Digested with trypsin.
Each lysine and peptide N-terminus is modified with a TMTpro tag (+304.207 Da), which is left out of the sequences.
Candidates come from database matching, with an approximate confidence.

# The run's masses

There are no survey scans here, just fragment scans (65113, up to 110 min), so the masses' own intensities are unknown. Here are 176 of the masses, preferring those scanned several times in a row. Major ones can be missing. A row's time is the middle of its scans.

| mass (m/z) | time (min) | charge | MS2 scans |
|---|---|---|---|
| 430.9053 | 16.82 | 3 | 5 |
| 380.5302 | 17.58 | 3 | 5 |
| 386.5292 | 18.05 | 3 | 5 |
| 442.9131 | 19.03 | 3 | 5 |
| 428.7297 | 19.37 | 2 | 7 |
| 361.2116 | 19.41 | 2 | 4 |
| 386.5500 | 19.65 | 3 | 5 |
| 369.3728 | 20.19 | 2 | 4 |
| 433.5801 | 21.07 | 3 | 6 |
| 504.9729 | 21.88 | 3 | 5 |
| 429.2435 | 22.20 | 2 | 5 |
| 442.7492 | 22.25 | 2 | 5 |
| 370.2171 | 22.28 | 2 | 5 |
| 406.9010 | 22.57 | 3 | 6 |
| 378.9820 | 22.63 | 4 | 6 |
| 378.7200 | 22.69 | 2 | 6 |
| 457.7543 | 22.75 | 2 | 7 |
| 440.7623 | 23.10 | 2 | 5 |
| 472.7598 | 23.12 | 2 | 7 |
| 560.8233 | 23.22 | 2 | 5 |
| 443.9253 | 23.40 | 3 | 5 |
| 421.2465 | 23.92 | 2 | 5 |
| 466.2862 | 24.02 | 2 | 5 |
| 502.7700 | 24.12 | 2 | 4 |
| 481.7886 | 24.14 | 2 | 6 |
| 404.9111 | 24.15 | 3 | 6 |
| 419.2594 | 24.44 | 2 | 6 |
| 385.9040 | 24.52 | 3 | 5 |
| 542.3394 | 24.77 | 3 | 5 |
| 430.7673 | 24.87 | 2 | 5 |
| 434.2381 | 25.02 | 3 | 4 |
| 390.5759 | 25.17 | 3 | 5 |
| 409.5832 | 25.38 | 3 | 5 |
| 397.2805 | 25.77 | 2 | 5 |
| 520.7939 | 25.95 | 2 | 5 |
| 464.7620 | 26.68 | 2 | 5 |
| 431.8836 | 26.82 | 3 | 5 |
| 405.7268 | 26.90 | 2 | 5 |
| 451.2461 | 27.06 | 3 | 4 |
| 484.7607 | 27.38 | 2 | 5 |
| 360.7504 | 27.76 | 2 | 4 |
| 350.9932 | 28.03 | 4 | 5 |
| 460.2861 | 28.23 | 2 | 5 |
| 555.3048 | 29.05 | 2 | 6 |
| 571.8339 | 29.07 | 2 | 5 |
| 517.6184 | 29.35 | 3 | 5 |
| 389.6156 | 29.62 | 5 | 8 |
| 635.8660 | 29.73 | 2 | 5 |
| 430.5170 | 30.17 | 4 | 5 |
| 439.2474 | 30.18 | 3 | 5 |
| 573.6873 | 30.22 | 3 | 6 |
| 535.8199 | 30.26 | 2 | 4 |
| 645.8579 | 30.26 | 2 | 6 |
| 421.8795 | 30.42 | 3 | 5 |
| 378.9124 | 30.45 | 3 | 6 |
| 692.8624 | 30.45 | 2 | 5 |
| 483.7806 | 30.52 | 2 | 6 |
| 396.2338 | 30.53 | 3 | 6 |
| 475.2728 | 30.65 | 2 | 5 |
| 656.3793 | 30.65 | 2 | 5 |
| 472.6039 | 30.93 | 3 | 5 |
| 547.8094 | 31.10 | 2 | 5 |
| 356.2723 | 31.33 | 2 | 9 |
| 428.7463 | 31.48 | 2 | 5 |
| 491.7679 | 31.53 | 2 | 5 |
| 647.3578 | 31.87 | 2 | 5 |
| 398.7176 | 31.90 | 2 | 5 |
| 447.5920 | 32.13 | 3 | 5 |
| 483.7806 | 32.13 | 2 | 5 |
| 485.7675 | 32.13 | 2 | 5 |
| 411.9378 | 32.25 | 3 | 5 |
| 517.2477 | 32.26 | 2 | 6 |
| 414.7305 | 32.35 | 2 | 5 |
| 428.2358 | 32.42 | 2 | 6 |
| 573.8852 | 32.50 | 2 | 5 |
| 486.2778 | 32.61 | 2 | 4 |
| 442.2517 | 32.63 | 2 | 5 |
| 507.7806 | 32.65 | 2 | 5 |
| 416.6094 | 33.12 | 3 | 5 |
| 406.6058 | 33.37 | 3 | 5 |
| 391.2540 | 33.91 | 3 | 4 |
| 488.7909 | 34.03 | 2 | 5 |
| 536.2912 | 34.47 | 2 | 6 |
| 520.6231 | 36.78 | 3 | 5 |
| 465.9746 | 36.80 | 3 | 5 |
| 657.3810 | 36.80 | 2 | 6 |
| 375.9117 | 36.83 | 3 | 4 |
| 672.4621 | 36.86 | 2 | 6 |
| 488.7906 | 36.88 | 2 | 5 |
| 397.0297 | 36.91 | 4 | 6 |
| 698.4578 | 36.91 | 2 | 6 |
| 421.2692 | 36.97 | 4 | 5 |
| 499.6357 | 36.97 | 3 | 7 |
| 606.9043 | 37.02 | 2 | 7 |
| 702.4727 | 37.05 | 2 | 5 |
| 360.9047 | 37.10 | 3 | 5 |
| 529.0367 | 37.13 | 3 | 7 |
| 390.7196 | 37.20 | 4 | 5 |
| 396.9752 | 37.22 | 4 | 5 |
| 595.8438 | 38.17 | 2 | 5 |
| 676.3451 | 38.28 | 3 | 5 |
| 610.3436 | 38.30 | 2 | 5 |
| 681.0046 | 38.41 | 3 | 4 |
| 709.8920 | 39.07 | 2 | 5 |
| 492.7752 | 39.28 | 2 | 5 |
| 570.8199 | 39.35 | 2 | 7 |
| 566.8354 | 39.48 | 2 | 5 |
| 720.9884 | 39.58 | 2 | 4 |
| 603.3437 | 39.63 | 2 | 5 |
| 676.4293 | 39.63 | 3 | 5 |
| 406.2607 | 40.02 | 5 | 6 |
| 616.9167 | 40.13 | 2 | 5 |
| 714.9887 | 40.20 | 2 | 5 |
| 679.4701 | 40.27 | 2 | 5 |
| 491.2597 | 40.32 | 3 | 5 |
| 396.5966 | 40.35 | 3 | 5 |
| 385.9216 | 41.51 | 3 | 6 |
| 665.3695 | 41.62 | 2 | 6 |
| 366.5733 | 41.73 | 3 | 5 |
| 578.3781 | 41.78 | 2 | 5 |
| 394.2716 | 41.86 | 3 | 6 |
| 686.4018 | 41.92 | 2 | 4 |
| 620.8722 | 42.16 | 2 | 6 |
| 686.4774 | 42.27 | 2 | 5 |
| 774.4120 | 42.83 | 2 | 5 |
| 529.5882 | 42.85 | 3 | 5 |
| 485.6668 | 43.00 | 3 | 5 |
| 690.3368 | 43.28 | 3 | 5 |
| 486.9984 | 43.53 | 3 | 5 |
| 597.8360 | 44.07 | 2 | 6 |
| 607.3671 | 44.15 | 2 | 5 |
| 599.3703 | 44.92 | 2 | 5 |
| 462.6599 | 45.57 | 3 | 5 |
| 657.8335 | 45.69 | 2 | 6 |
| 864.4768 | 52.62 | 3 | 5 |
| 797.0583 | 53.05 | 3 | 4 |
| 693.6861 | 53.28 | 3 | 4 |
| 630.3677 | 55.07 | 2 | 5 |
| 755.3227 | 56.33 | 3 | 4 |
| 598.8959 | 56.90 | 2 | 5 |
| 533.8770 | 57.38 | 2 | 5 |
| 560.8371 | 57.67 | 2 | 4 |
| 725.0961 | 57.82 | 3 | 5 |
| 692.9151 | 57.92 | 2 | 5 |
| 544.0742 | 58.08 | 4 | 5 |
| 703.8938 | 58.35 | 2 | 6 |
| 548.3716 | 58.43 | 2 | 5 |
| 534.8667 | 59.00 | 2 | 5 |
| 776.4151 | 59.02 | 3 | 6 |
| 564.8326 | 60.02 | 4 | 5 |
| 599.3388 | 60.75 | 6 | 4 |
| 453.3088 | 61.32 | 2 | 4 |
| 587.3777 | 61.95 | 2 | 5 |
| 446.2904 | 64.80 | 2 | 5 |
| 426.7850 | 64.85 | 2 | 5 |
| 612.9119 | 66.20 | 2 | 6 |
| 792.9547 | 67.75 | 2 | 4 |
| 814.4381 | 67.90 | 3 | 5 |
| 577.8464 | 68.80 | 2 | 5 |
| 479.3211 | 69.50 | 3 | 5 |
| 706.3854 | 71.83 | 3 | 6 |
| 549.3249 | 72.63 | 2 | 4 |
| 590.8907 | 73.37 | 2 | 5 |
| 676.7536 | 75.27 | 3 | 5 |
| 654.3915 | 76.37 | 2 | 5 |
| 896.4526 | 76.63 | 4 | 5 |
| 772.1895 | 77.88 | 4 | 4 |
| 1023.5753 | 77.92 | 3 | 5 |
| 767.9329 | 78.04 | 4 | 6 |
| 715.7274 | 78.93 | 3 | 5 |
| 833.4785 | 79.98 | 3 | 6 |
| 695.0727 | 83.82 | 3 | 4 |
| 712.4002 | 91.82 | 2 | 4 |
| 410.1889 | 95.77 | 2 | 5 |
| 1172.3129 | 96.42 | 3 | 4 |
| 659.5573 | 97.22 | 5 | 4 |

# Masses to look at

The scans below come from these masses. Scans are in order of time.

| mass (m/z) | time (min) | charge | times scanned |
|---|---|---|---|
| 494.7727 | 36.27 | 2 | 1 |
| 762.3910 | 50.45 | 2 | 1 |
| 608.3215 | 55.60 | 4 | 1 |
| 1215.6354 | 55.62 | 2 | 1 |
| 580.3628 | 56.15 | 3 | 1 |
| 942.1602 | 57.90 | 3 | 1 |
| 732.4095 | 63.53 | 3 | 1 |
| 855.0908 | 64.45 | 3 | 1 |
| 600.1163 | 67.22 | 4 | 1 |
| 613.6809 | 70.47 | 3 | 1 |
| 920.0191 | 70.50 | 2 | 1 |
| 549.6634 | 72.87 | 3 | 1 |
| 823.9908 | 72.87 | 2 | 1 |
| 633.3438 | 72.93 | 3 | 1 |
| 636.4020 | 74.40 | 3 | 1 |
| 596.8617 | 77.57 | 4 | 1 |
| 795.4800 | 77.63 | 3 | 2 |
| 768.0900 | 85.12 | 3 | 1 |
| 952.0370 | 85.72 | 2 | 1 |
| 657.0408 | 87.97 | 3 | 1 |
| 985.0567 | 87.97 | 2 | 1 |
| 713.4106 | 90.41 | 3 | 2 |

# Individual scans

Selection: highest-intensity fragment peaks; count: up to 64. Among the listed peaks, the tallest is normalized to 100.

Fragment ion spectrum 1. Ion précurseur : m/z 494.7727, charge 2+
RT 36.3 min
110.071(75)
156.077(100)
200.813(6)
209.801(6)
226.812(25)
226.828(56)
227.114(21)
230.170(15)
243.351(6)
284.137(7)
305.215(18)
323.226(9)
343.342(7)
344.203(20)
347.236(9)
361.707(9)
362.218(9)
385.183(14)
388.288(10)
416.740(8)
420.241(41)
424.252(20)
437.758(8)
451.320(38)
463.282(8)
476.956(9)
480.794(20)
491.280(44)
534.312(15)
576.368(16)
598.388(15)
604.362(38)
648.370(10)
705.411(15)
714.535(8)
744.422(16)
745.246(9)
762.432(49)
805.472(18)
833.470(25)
ID: DALTGAH, probability 99%
Ion assignments:
mz,ion
156.077,y1
227.114,y2
284.137,y3
385.183,y4
420.241,b1
491.280,b2
604.362,b3
705.411,b4
762.432,b5
833.470,b6
744.422,b5-H2O
463.282,a2
576.368,a3
805.472,a6
110.071,imm H
305.215,cleaved tag

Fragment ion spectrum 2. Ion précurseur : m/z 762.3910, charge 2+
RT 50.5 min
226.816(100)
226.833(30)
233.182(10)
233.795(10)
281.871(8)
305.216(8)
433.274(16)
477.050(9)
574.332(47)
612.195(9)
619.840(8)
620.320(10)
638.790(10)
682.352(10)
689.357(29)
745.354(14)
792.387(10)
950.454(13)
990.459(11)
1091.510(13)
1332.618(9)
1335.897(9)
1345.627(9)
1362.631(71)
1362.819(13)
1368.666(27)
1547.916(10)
ID: QTWDDASQIR, probability 90%
Ion assignments:
mz,ion
574.332,y5
689.357,y6
990.459,y8
1091.510,y9
433.274,b1
950.454,b5
305.216,cleaved tag

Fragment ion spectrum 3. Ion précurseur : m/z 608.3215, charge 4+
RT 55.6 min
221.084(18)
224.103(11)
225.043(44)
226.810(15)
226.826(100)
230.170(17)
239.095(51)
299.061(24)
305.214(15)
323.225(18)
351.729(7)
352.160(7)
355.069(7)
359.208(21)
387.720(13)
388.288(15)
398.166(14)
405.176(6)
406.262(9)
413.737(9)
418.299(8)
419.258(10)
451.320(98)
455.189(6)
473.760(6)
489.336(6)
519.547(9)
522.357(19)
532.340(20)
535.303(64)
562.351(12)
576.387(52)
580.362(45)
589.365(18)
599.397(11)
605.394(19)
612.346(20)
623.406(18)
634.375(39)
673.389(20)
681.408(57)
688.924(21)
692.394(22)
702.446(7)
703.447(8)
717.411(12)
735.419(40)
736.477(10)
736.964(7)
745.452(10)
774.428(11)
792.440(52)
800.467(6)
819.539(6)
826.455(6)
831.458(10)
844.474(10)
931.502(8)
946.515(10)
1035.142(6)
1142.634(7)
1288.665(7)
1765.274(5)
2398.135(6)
ID: TEVTGPGAGDVGPGSYTEK, probability 99%
Ion assignments:
mz,ion
451.320,y1
580.362,y2
681.408,y3
844.474,y4
931.502,y5
406.262,b1
535.303,b2
634.375,b3
735.419,b4
792.440,b5
946.515,b7
1288.665,b11
562.351,y2-H2O
826.455,y4-H2O
413.737,y4-H2O^2
717.411,b4-H2O
774.428,b5-H2O
398.166,PGAGD internal
405.176,PGSY internal
305.214,cleaved tag

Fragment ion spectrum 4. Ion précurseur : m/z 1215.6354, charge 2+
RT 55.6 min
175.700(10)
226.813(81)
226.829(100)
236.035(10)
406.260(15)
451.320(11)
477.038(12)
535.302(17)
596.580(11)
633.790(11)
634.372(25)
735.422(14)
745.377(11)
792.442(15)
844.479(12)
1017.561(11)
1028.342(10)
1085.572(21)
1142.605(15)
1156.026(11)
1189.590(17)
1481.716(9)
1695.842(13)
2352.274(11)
Same neutral mass as scan 3, at another charge and at about the same time. The peaks in common include that scan's b1, b2, b3, b4, b5, y1 and y4.
ID: TEVTGPGAGDVGPGSYTEK, probability 99%
Ion assignments:
mz,ion
451.320,y1
844.479,y4
1085.572,y7
1142.605,y8
1695.842,y15
406.260,b1
535.302,b2
634.372,b3
735.422,b4
792.442,b5
1017.561,b8
1189.590,b10

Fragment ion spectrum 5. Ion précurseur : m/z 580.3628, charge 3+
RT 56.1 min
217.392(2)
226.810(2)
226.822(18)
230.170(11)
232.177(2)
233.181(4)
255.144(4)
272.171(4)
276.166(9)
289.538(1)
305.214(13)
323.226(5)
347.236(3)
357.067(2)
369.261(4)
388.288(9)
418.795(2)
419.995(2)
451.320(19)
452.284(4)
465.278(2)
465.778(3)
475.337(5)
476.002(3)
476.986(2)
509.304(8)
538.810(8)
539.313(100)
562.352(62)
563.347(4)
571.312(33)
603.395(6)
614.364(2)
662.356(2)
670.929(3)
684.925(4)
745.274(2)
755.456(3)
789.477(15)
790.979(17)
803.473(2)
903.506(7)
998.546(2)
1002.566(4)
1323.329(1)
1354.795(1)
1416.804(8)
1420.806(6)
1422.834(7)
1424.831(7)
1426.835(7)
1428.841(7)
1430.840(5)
ID: KVIQQYVPR, probability 85%; or something else, probability 15%
Ion assignments:
mz,ion
272.171,y2
662.356,y5
903.506,y7
1002.566,y8
369.261,b1^2
418.795,b2^2
475.337,b3^2
603.395,b5^2
684.925,b6^2
255.144,y2-NH3
305.214,cleaved tag

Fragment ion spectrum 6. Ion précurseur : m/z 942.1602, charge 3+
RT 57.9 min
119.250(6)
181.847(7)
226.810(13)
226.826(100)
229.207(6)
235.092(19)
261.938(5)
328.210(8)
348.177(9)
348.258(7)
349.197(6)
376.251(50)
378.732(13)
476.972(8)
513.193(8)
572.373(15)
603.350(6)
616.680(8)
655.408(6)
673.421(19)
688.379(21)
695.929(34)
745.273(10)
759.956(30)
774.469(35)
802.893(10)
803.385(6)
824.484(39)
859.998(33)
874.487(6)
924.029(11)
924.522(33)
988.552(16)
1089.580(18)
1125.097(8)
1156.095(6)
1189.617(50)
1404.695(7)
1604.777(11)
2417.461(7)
ID: APVTTPSKQEAEQSDAEVISE, probability 99%
Ion assignments:
mz,ion
235.092,y2
348.177,y3
376.251,b1
572.373,b3
673.421,b4
774.469,b5
695.929,b8^2
759.956,b9^2
824.484,b10^2
859.998,b11^2
924.522,b12^2
988.552,b13^2
1089.580,b15^2
1125.097,b16^2
1189.617,b17^2
655.408,b4-H2O
348.258,a1

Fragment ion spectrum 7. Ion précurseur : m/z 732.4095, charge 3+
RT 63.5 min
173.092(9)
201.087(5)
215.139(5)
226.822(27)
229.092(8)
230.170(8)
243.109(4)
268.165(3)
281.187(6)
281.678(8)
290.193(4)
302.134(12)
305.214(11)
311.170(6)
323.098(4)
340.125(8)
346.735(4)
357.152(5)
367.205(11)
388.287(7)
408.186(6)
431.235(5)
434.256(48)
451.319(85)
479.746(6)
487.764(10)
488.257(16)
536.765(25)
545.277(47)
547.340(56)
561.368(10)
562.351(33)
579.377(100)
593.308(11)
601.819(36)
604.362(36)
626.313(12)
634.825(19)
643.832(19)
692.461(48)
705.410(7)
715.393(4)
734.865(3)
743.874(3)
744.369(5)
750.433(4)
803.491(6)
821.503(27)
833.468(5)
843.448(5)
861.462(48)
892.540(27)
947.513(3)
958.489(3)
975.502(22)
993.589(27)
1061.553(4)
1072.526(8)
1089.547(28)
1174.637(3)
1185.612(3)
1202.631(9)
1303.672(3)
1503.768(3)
ID: EIGEQNNLTAEIQK, probability 99%
Ion assignments:
mz,ion
451.319,y1
579.377,y2
290.193,y2^2
692.461,y3
346.735,y3^2
821.503,y4
892.540,y5
993.589,y6
434.256,b1
547.340,b2
604.362,b3
861.462,b5
975.502,b6
1089.547,b7
1202.631,b8
1303.672,b9
1503.768,b11
561.368,y2-H2O
562.351,y2-NH3
281.678,y2-NH3^2
803.491,y4-H2O
715.393,b4-H2O
843.448,b5-H2O
1072.526,b7-NH3
1185.612,b8-NH3
833.468,a5
947.513,a6
1061.553,a7
1174.637,a8
173.092,TA internal
201.087,AE internal
215.139,LT internal
229.092,NN internal
243.109,QN internal
302.134,TAE internal
357.152,QNN internal
305.214,cleaved tag

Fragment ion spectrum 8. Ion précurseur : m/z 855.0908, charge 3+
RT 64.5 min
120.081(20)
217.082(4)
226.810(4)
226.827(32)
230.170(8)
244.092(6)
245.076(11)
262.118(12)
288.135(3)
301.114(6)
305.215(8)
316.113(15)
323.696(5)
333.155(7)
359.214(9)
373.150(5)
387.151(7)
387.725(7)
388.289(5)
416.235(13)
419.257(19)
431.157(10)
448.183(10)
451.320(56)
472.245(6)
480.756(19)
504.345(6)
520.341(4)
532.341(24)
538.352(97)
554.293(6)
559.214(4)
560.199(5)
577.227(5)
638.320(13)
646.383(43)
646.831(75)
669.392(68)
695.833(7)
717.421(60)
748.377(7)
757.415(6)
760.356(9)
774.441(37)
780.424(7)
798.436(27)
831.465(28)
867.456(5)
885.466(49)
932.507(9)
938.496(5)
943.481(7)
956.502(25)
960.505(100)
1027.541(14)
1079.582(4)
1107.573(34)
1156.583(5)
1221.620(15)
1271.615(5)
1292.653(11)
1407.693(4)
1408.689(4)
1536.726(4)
ID: NINAGGEFNADEAASEMSK, probability 99%
Ion assignments:
mz,ion
451.320,y1
538.352,y2
669.392,y3
798.436,y4
885.466,y5
956.502,y6
1027.541,y7
1156.583,y8
1271.615,y9
419.257,b1
532.341,b2
646.383,b3
717.421,b4
774.441,b5
831.465,b6
960.505,b7
1107.573,b8
1221.620,b9
1292.653,b10
1407.693,b11
1536.726,b12
520.341,y2-H2O
780.424,y4-H2O
867.456,y5-H2O
938.496,y6-H2O
757.415,b5-NH3
943.481,b7-NH3
504.345,a2
932.507,a7
1079.582,a8
217.082,SE internal
244.092,GGE internal
245.076,DE internal
262.118,FN internal
301.114,NAD internal
316.113,ADE internal
333.155,FNA internal
387.151,ADEA internal
448.183,GEFN internal
120.081,imm F
305.215,cleaved tag
1408.689,b11+i

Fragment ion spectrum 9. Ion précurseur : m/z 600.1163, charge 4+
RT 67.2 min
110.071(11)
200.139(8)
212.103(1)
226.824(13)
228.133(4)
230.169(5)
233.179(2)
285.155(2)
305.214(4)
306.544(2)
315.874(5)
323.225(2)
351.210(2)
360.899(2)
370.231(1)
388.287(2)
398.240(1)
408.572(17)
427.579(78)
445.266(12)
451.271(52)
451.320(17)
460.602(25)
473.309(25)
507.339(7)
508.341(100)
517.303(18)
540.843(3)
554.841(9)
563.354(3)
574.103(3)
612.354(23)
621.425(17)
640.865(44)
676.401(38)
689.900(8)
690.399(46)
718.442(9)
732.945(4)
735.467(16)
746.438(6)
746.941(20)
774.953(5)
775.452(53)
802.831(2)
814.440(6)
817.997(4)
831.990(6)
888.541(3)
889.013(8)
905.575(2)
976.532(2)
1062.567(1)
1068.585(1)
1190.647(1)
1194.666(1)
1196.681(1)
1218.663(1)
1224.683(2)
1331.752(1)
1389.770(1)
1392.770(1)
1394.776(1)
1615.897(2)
ID: KAHYDGVLGINIGK, probability 99%
Ion assignments:
mz,ion
451.320,y1
508.341,y2
621.425,y3
735.467,y4
905.575,y6
473.309,b3^2
315.874,b3^3
554.841,b4^2
370.231,b4^3
612.354,b5^2
408.572,b5^3
640.865,b6^2
427.579,b6^3
690.399,b7^2
460.602,b7^3
746.941,b8^2
775.452,b9^2
517.303,b9^3
831.990,b10^2
889.013,b11^2
718.442,y4-NH3
888.541,y6-NH3
200.139,IN-CO internal
228.133,IN internal
285.155,GIN internal
398.240,LGIN internal
110.071,imm H
305.214,cleaved tag

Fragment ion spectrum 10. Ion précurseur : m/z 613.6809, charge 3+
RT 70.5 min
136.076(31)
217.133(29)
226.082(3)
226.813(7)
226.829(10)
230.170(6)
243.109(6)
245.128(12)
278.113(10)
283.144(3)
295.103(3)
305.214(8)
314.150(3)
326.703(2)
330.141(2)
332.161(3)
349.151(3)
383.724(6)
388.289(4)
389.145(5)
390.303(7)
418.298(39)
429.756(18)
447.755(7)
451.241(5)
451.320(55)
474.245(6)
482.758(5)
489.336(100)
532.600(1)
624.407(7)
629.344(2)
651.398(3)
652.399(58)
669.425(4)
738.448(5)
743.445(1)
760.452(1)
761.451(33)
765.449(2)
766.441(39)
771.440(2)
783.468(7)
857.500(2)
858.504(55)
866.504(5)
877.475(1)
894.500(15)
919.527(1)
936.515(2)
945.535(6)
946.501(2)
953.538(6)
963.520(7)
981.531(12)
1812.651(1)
ID: LAYNQSPFYK, probability 99%
Ion assignments:
mz,ion
451.320,y1
761.451,y3
858.504,y4
429.756,y4^2
945.535,y5
418.298,b1
489.336,b2
652.399,b3
766.441,b4
894.500,b5
981.531,b6
743.445,y3-H2O
877.475,b5-NH3
963.520,b6-H2O
390.303,a1
624.407,a3
738.448,a4
866.504,a5
953.538,a6
217.133,PF-CO internal
243.109,NQ internal
245.128,PF internal
278.113,YN internal
314.150,SPF-H2O internal
330.141,NQS internal
332.161,SPF internal
349.151,AYN internal
136.076,imm Y
305.214,cleaved tag

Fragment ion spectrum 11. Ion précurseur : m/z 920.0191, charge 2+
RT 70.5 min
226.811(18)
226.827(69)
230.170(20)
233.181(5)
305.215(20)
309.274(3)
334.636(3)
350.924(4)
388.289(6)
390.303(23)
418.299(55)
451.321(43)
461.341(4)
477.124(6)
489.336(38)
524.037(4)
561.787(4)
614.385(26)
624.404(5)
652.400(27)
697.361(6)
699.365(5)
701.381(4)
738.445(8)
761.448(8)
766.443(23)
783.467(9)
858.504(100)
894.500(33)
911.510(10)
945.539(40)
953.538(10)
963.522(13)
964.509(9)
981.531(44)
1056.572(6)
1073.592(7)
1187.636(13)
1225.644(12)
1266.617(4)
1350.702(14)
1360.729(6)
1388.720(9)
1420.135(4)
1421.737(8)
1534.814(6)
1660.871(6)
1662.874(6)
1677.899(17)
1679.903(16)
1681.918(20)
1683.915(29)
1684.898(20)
The same neutral mass as scan 10, in a different charge state and at about the same time. The peaks in common include that scan's b3, b4, b5, b6, y1, y3, y4 and y5.
ID: LAYNQSPFYK, probability 99%
Ion assignments:
mz,ion
451.321,y1
614.385,y2
761.448,y3
858.504,y4
945.539,y5
1073.592,y6
1187.636,y7
1350.702,y8
1421.737,y9
418.299,b1
489.336,b2
652.400,b3
766.443,b4
894.500,b5
981.531,b6
1225.644,b8
1388.720,b9
1056.572,y6-NH3
963.522,b6-H2O
964.509,b6-NH3
390.303,a1
461.341,a2
624.404,a3
738.445,a4
953.538,a6
1360.729,a9
911.510,precursor-NH3^2
305.215,cleaved tag

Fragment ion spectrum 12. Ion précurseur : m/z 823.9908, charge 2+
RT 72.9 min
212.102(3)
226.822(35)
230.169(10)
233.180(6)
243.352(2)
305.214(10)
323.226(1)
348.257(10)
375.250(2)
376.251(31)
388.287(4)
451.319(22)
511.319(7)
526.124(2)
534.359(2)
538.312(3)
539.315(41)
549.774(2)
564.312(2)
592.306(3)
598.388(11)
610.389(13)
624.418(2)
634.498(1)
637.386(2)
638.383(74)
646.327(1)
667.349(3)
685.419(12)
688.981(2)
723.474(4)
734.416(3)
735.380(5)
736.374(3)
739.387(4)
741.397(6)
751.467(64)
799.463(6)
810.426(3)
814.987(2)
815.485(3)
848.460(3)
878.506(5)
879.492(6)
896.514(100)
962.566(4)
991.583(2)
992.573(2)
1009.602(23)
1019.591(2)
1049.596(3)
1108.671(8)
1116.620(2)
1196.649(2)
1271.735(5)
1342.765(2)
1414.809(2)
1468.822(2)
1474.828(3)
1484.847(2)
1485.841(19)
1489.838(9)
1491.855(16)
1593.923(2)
ID: AYVLPNSFK, probability 99%
Ion assignments:
mz,ion
451.319,y1
598.388,y2
685.419,y3
799.463,y4
896.514,y5
1009.602,y6
1108.671,y7
1271.735,y8
376.251,b1
539.315,b2
638.383,b3
751.467,b4
962.566,b6
1049.596,b7
878.506,y5-H2O
879.492,y5-NH3
991.583,y6-H2O
992.573,y6-NH3
348.257,a1
511.319,a2
610.389,a3
723.474,a4
814.987,precursor-H2O^2
815.485,precursor-NH3^2
212.102,PN internal
305.214,cleaved tag

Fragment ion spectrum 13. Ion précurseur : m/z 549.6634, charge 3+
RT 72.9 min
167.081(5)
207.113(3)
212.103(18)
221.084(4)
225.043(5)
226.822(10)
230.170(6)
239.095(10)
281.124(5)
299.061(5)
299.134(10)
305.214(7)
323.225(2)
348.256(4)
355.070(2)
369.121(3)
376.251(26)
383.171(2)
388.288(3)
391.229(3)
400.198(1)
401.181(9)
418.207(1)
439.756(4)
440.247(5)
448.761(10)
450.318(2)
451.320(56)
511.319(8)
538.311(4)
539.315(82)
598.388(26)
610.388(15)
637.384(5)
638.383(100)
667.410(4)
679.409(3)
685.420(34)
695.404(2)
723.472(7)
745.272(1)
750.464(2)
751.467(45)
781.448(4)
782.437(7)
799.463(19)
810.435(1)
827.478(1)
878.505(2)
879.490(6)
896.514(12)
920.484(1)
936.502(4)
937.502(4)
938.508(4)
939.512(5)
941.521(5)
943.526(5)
Same neutral mass as scan 12, at another charge and at about the same time. The peaks in common include scan 12's b2, b3, b4, y1, y2, y3, y4 and y5.
ID: AYVLPNSFK, probability 99%
Ion assignments:
mz,ion
451.320,y1
598.388,y2
685.420,y3
799.463,y4
896.514,y5
448.761,y5^2
376.251,b1
539.315,b2
638.383,b3
751.467,b4
667.410,y3-H2O
781.448,y4-H2O
782.437,y4-NH3
391.229,y4-H2O^2
878.505,y5-H2O
879.490,y5-NH3
439.756,y5-H2O^2
440.247,y5-NH3^2
348.256,a1
511.319,a2
610.388,a3
723.472,a4
212.103,PN internal
281.124,PNS-H2O internal
299.134,PNS internal
305.214,cleaved tag

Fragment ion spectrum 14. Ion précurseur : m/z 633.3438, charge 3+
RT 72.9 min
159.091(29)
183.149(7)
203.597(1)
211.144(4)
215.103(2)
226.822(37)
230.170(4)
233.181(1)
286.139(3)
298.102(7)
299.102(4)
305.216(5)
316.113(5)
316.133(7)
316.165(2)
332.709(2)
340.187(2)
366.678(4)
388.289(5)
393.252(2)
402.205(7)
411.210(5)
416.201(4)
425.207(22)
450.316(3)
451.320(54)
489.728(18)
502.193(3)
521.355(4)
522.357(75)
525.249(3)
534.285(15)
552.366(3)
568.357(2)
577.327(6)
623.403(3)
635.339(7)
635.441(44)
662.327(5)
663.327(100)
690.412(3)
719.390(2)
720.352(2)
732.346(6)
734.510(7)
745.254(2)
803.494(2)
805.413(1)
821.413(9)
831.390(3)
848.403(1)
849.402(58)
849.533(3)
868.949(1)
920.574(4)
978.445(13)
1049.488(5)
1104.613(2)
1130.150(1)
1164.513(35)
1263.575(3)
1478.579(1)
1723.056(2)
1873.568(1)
ID: GGDEWEADVLAK, probability 99%
Ion assignments:
mz,ion
451.320,y1
522.357,y2
635.441,y3
734.510,y4
849.533,y5
920.574,y6
534.285,b3
663.327,b4
849.402,b5
978.445,b6
1049.488,b7
1164.513,b8
1263.575,b9
831.390,b5-H2O
821.413,a5
215.103,DV internal
286.139,ADV internal
298.102,EAD-H2O internal
316.113,EAD internal
502.193,WEAD internal
159.091,imm W
305.216,cleaved tag

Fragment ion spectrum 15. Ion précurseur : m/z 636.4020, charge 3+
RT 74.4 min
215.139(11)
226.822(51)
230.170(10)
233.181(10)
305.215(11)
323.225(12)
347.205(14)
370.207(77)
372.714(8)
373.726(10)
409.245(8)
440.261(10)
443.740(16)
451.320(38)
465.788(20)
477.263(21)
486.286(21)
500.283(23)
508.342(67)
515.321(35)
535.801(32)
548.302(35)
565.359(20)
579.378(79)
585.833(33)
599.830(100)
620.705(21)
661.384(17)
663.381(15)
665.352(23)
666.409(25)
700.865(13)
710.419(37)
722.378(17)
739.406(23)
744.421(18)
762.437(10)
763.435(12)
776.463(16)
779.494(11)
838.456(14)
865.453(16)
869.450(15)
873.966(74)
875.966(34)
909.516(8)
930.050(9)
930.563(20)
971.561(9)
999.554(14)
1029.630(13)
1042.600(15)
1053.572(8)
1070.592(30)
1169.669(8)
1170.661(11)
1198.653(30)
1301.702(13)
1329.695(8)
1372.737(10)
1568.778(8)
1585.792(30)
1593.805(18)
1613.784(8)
ID: RAVDALVVLSQK, probability 99%
Ion assignments:
mz,ion
451.320,y1
579.378,y2
666.409,y3
779.494,y4
373.726,b4^2
409.245,b5^2
930.563,b6
465.788,b6^2
1029.630,b7
515.321,b7^2
305.215,cleaved tag
Further peaks fit a co-eluting peptide: RYDFLAQMAGK/3 at m/z 636.69, with y2 508.342, y4 710.419, b3 739.406, y6 909.516, b5 999.554, b6 1070.592, y8 1169.669, b7 1198.653, b8 1329.695

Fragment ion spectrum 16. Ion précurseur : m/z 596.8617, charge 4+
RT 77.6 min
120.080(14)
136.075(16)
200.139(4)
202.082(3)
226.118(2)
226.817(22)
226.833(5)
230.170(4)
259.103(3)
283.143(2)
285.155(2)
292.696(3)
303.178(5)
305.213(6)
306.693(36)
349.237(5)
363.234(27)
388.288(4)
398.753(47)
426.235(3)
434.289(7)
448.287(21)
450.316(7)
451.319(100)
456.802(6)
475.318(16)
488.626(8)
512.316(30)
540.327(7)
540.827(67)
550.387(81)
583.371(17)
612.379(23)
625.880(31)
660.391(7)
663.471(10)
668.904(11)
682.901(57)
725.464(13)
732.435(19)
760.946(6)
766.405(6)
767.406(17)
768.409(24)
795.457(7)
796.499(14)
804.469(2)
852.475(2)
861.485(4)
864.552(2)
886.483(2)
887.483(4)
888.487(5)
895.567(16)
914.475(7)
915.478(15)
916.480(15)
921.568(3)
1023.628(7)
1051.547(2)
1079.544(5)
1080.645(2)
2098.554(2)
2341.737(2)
ID: GIHIAVQGLGNVGSNLVK, probability 65%; or GLHIAVQGLGNVGSNLVK, probability 35%
Ion assignments for the leading candidate:
mz,ion
451.319,y1
550.387,y2
663.471,y3
864.552,y5
921.568,y6
475.318,b2
612.379,b3
306.693,b3^2
725.464,b4
363.234,b4^2
796.499,b5
398.753,b5^2
895.567,b6
448.287,b6^2
1023.628,b7
512.316,b7^2
1080.645,b8
540.827,b8^2
625.880,b10^2
682.901,b11^2
732.435,b12^2
760.946,b13^2
804.469,b14^2
861.485,b15^2
434.289,y1-NH3
795.457,b14-H2O^2
852.475,b15-H2O^2
202.082,SN internal
259.103,GSN internal
285.155,VQG internal
305.213,cleaved tag

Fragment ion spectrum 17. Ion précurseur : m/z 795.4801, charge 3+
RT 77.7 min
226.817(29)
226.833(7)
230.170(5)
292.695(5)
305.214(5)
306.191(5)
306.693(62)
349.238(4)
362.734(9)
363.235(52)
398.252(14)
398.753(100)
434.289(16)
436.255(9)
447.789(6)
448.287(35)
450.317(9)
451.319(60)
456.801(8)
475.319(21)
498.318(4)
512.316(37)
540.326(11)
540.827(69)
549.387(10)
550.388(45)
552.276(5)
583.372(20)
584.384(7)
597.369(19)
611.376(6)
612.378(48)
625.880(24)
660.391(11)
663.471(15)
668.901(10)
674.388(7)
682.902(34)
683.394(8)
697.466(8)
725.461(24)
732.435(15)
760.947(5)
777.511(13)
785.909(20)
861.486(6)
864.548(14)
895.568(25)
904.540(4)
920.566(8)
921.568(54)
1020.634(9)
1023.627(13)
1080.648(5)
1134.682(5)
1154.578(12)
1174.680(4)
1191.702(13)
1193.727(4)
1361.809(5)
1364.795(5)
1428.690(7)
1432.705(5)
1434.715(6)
ID: GIHIAVQGLGNVGSNLVK, probability 65%; or GLHIAVQGLGNVGSNLVK, probability 35%
Ion assignments for the leading candidate:
mz,ion
451.319,y1
550.388,y2
663.471,y3
777.511,y4
864.548,y5
921.568,y6
1020.634,y7
1134.682,y8
1191.702,y9
1361.809,y11
475.319,b2
612.378,b3
306.693,b3^2
725.461,b4
363.235,b4^2
398.753,b5^2
895.568,b6
448.287,b6^2
1023.627,b7
512.316,b7^2
1080.648,b8
540.827,b8^2
1193.727,b9
597.369,b9^2
625.880,b10^2
1364.795,b11
682.902,b11^2
732.435,b12^2
760.947,b13^2
861.486,b15^2
434.289,y1-NH3
904.540,y6-NH3
1174.680,y9-NH3
674.388,b11-NH3^2
584.384,a3
697.466,a4
305.214,cleaved tag

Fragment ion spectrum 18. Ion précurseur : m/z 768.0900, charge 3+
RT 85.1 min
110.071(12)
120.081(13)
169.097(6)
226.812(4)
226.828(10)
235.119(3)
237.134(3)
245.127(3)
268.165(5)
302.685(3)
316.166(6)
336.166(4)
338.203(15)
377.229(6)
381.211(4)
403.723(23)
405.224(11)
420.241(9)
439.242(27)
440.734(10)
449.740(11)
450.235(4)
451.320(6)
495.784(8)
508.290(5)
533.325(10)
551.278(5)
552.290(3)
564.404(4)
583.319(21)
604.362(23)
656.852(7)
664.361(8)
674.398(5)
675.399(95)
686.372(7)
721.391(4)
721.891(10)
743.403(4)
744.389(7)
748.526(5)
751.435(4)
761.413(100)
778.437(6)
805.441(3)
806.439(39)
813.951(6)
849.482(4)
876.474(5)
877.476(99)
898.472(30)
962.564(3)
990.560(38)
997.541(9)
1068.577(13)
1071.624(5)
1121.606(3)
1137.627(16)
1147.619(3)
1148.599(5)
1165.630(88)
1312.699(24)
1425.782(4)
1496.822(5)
ID: DIAAMAIFPAVHPLTSTSR, probability 99%
Ion assignments:
mz,ion
450.235,y4
551.278,y5
664.361,y6
761.413,y7
381.211,y7^2
898.472,y8
449.740,y8^2
997.541,y9
1068.577,y10
1165.630,y11
583.319,y11^2
1312.699,y12
656.852,y12^2
1425.782,y13
1496.822,y14
420.241,b1
533.325,b2
604.362,b3
675.399,b4
806.439,b5
877.476,b6
990.560,b7
1137.627,b8
245.127,y2-NH3
743.403,y7-H2O
744.389,y7-NH3
440.734,y8-H2O^2
1147.619,y11-H2O
1148.599,y11-NH3
849.482,a6
962.564,a7
169.097,PA internal
235.119,HP internal
237.134,VH internal
268.165,PAV internal
316.166,MAI internal
405.224,PAVH internal
110.071,imm H
120.081,imm F

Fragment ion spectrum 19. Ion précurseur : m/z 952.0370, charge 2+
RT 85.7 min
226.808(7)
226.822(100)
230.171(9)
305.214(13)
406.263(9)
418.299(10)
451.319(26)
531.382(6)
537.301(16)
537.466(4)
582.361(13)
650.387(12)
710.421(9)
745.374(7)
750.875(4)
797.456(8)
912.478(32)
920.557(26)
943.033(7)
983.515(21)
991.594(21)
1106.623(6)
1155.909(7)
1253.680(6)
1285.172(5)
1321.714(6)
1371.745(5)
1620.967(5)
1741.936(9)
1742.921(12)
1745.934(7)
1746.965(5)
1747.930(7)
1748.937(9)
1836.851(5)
ID: TMLFDAPLQMK, probability 99%
Ion assignments:
mz,ion
451.319,y1
582.361,y2
710.421,y3
920.557,y5
991.594,y6
1106.623,y7
1253.680,y8
406.263,b1
537.301,b2
650.387,b3
797.456,b4
912.478,b5
983.515,b6
1321.714,b9
943.033,precursor-H2O^2
305.214,cleaved tag

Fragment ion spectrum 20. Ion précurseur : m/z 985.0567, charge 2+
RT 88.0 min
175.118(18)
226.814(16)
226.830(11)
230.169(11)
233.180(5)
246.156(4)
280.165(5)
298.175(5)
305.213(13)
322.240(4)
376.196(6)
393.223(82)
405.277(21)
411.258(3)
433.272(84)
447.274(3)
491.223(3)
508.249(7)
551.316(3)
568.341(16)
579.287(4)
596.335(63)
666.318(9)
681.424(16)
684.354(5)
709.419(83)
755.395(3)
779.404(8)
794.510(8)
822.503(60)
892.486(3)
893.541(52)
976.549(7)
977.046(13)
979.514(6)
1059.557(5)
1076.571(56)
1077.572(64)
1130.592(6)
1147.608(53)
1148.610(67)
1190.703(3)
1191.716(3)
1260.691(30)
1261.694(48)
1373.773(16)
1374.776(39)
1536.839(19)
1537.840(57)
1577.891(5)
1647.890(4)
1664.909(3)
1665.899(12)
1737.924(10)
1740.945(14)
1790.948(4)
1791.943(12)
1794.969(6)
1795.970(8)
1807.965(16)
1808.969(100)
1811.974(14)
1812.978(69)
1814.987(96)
ID: QYLIAPSILSADFAR, probability 99%
Ion assignments:
mz,ion
175.118,y1
246.156,y2
393.223,y3
508.249,y4
579.287,y5
666.318,y6
779.404,y7
892.486,y8
979.514,y9
1076.571,y10
1147.608,y11
1260.691,y12
1373.773,y13
1536.839,y14
433.272,b1
596.335,b2
709.419,b3
822.503,b4
893.541,b5
1190.703,b8
376.196,y3-NH3
491.223,y4-NH3
405.277,a1
568.341,a2
681.424,a3
794.510,a4
976.549,precursor-NH3^2
280.165,PSI-H2O internal
298.175,PSI internal
411.258,PSIL internal
305.213,cleaved tag
977.046,precursor-NH3^2+i
1077.572,y10+i
1148.610,y11+i
1191.716,b8+i

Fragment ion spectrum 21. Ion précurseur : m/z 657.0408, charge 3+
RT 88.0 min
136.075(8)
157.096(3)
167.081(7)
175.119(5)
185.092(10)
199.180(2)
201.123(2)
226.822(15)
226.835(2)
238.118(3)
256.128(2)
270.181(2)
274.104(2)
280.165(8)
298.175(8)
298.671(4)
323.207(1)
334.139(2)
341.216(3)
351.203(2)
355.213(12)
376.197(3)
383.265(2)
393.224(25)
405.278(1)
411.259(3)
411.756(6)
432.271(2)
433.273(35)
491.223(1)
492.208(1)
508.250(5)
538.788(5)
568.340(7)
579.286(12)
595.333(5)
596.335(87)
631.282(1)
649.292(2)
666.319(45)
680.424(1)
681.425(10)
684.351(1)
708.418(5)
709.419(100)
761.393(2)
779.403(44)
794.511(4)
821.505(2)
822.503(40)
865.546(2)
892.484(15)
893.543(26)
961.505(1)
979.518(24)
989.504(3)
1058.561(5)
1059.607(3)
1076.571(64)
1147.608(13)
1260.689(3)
Same neutral mass as scan 20, in a different charge state and at about the same time. The peaks in common include that scan's y5, y6, y7, y8, y9, y10, y11 and y12.
ID: QYLIAPSILSADFAR, probability 99%
Ion assignments:
mz,ion
175.119,y1
393.224,y3
508.250,y4
579.286,y5
666.319,y6
779.403,y7
892.484,y8
979.518,y9
1076.571,y10
538.788,y10^2
1147.608,y11
1260.689,y12
433.273,b1
596.335,b2
709.419,b3
822.503,b4
893.543,b5
376.197,y3-NH3
491.223,y4-NH3
649.292,y6-NH3
761.393,y7-H2O
961.505,y9-H2O
1058.561,y10-H2O
1059.607,b7-H2O
405.278,a1
568.340,a2
681.425,a3
794.511,a4
865.546,a5
157.096,PS-CO internal
167.081,PS-H2O internal
185.092,PS internal
201.123,SI internal
238.118,APS-H2O internal
256.128,APS internal
274.104,SAD internal
280.165,PSI-H2O internal
298.175,PSI internal
334.139,ADF internal
411.259,PSIL internal
136.075,imm Y

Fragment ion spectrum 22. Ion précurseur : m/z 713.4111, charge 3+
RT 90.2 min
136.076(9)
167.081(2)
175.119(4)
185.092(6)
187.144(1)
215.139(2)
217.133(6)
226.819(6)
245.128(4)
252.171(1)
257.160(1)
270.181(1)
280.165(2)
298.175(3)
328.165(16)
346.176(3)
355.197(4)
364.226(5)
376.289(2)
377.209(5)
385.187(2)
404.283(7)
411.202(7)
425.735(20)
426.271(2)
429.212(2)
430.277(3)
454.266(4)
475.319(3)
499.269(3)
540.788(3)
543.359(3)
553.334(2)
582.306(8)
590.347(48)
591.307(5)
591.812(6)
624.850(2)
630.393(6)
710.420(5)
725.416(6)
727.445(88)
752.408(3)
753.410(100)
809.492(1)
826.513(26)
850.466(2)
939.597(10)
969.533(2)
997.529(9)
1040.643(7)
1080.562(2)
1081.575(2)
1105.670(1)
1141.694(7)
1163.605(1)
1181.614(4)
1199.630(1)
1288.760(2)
ID: VADYPFTTLVPSLGVVR, probability 99%
Ion assignments:
mz,ion
175.119,y1
430.277,y4
543.359,y5
630.393,y6
727.445,y7
364.226,y7^2
826.513,y8
939.597,y9
1040.643,y10
1141.694,y11
1288.760,y12
404.283,b1
475.319,b2
590.347,b3
753.410,b4
850.466,b5
997.529,b6
1199.630,b8
257.160,y2-NH3
710.420,y7-NH3
809.492,y8-NH3
1080.562,b7-H2O
1181.614,b8-H2O
376.289,a1
725.416,a4
969.533,a6
167.081,PS-H2O internal
185.092,PS internal
187.144,TL-CO internal
215.139,TL internal
217.133,PF-CO internal
245.128,PF internal
270.181,LGV internal
280.165,PSL-H2O internal
298.175,PSL internal
328.165,PFT-H2O internal
346.176,PFT internal
355.197,PSLG internal
454.266,PSLGV internal
553.334,PSLGVV internal
136.076,imm Y
1081.575,b7-H2O+i

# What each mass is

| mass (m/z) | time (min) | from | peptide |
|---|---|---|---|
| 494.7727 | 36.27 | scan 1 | DALTGAH |
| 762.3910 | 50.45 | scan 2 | QTWDDASQIR |
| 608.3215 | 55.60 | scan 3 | TEVTGPGAGDVGPGSYTEK |
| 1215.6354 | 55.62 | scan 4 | TEVTGPGAGDVGPGSYTEK |
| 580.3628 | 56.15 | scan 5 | KVIQQYVPR |
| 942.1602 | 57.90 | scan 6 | APVTTPSKQEAEQSDAEVISE |
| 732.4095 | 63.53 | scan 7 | EIGEQNNLTAEIQK |
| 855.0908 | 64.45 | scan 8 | NINAGGEFNADEAASEMSK |
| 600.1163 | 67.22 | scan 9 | KAHYDGVLGINIGK |
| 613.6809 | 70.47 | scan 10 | LAYNQSPFYK |
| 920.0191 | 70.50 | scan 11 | LAYNQSPFYK |
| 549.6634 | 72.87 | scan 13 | AYVLPNSFK |
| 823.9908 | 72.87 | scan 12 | AYVLPNSFK |
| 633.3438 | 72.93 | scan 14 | GGDEWEADVLAK |
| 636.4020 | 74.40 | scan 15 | RAVDALVVLSQK |
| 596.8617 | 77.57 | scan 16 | GIHIAVQGLGNVGSNLVK (I or L uncertain) |
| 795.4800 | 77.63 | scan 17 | GIHIAVQGLGNVGSNLVK (I or L uncertain) |
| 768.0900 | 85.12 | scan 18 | DIAAMAIFPAVHPLTSTSR |
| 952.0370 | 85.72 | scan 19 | TMLFDAPLQMK |
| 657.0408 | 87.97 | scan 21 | QYLIAPSILSADFAR |
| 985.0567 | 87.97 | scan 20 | QYLIAPSILSADFAR |
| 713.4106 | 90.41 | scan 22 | VADYPFTTLVPSLGVVR |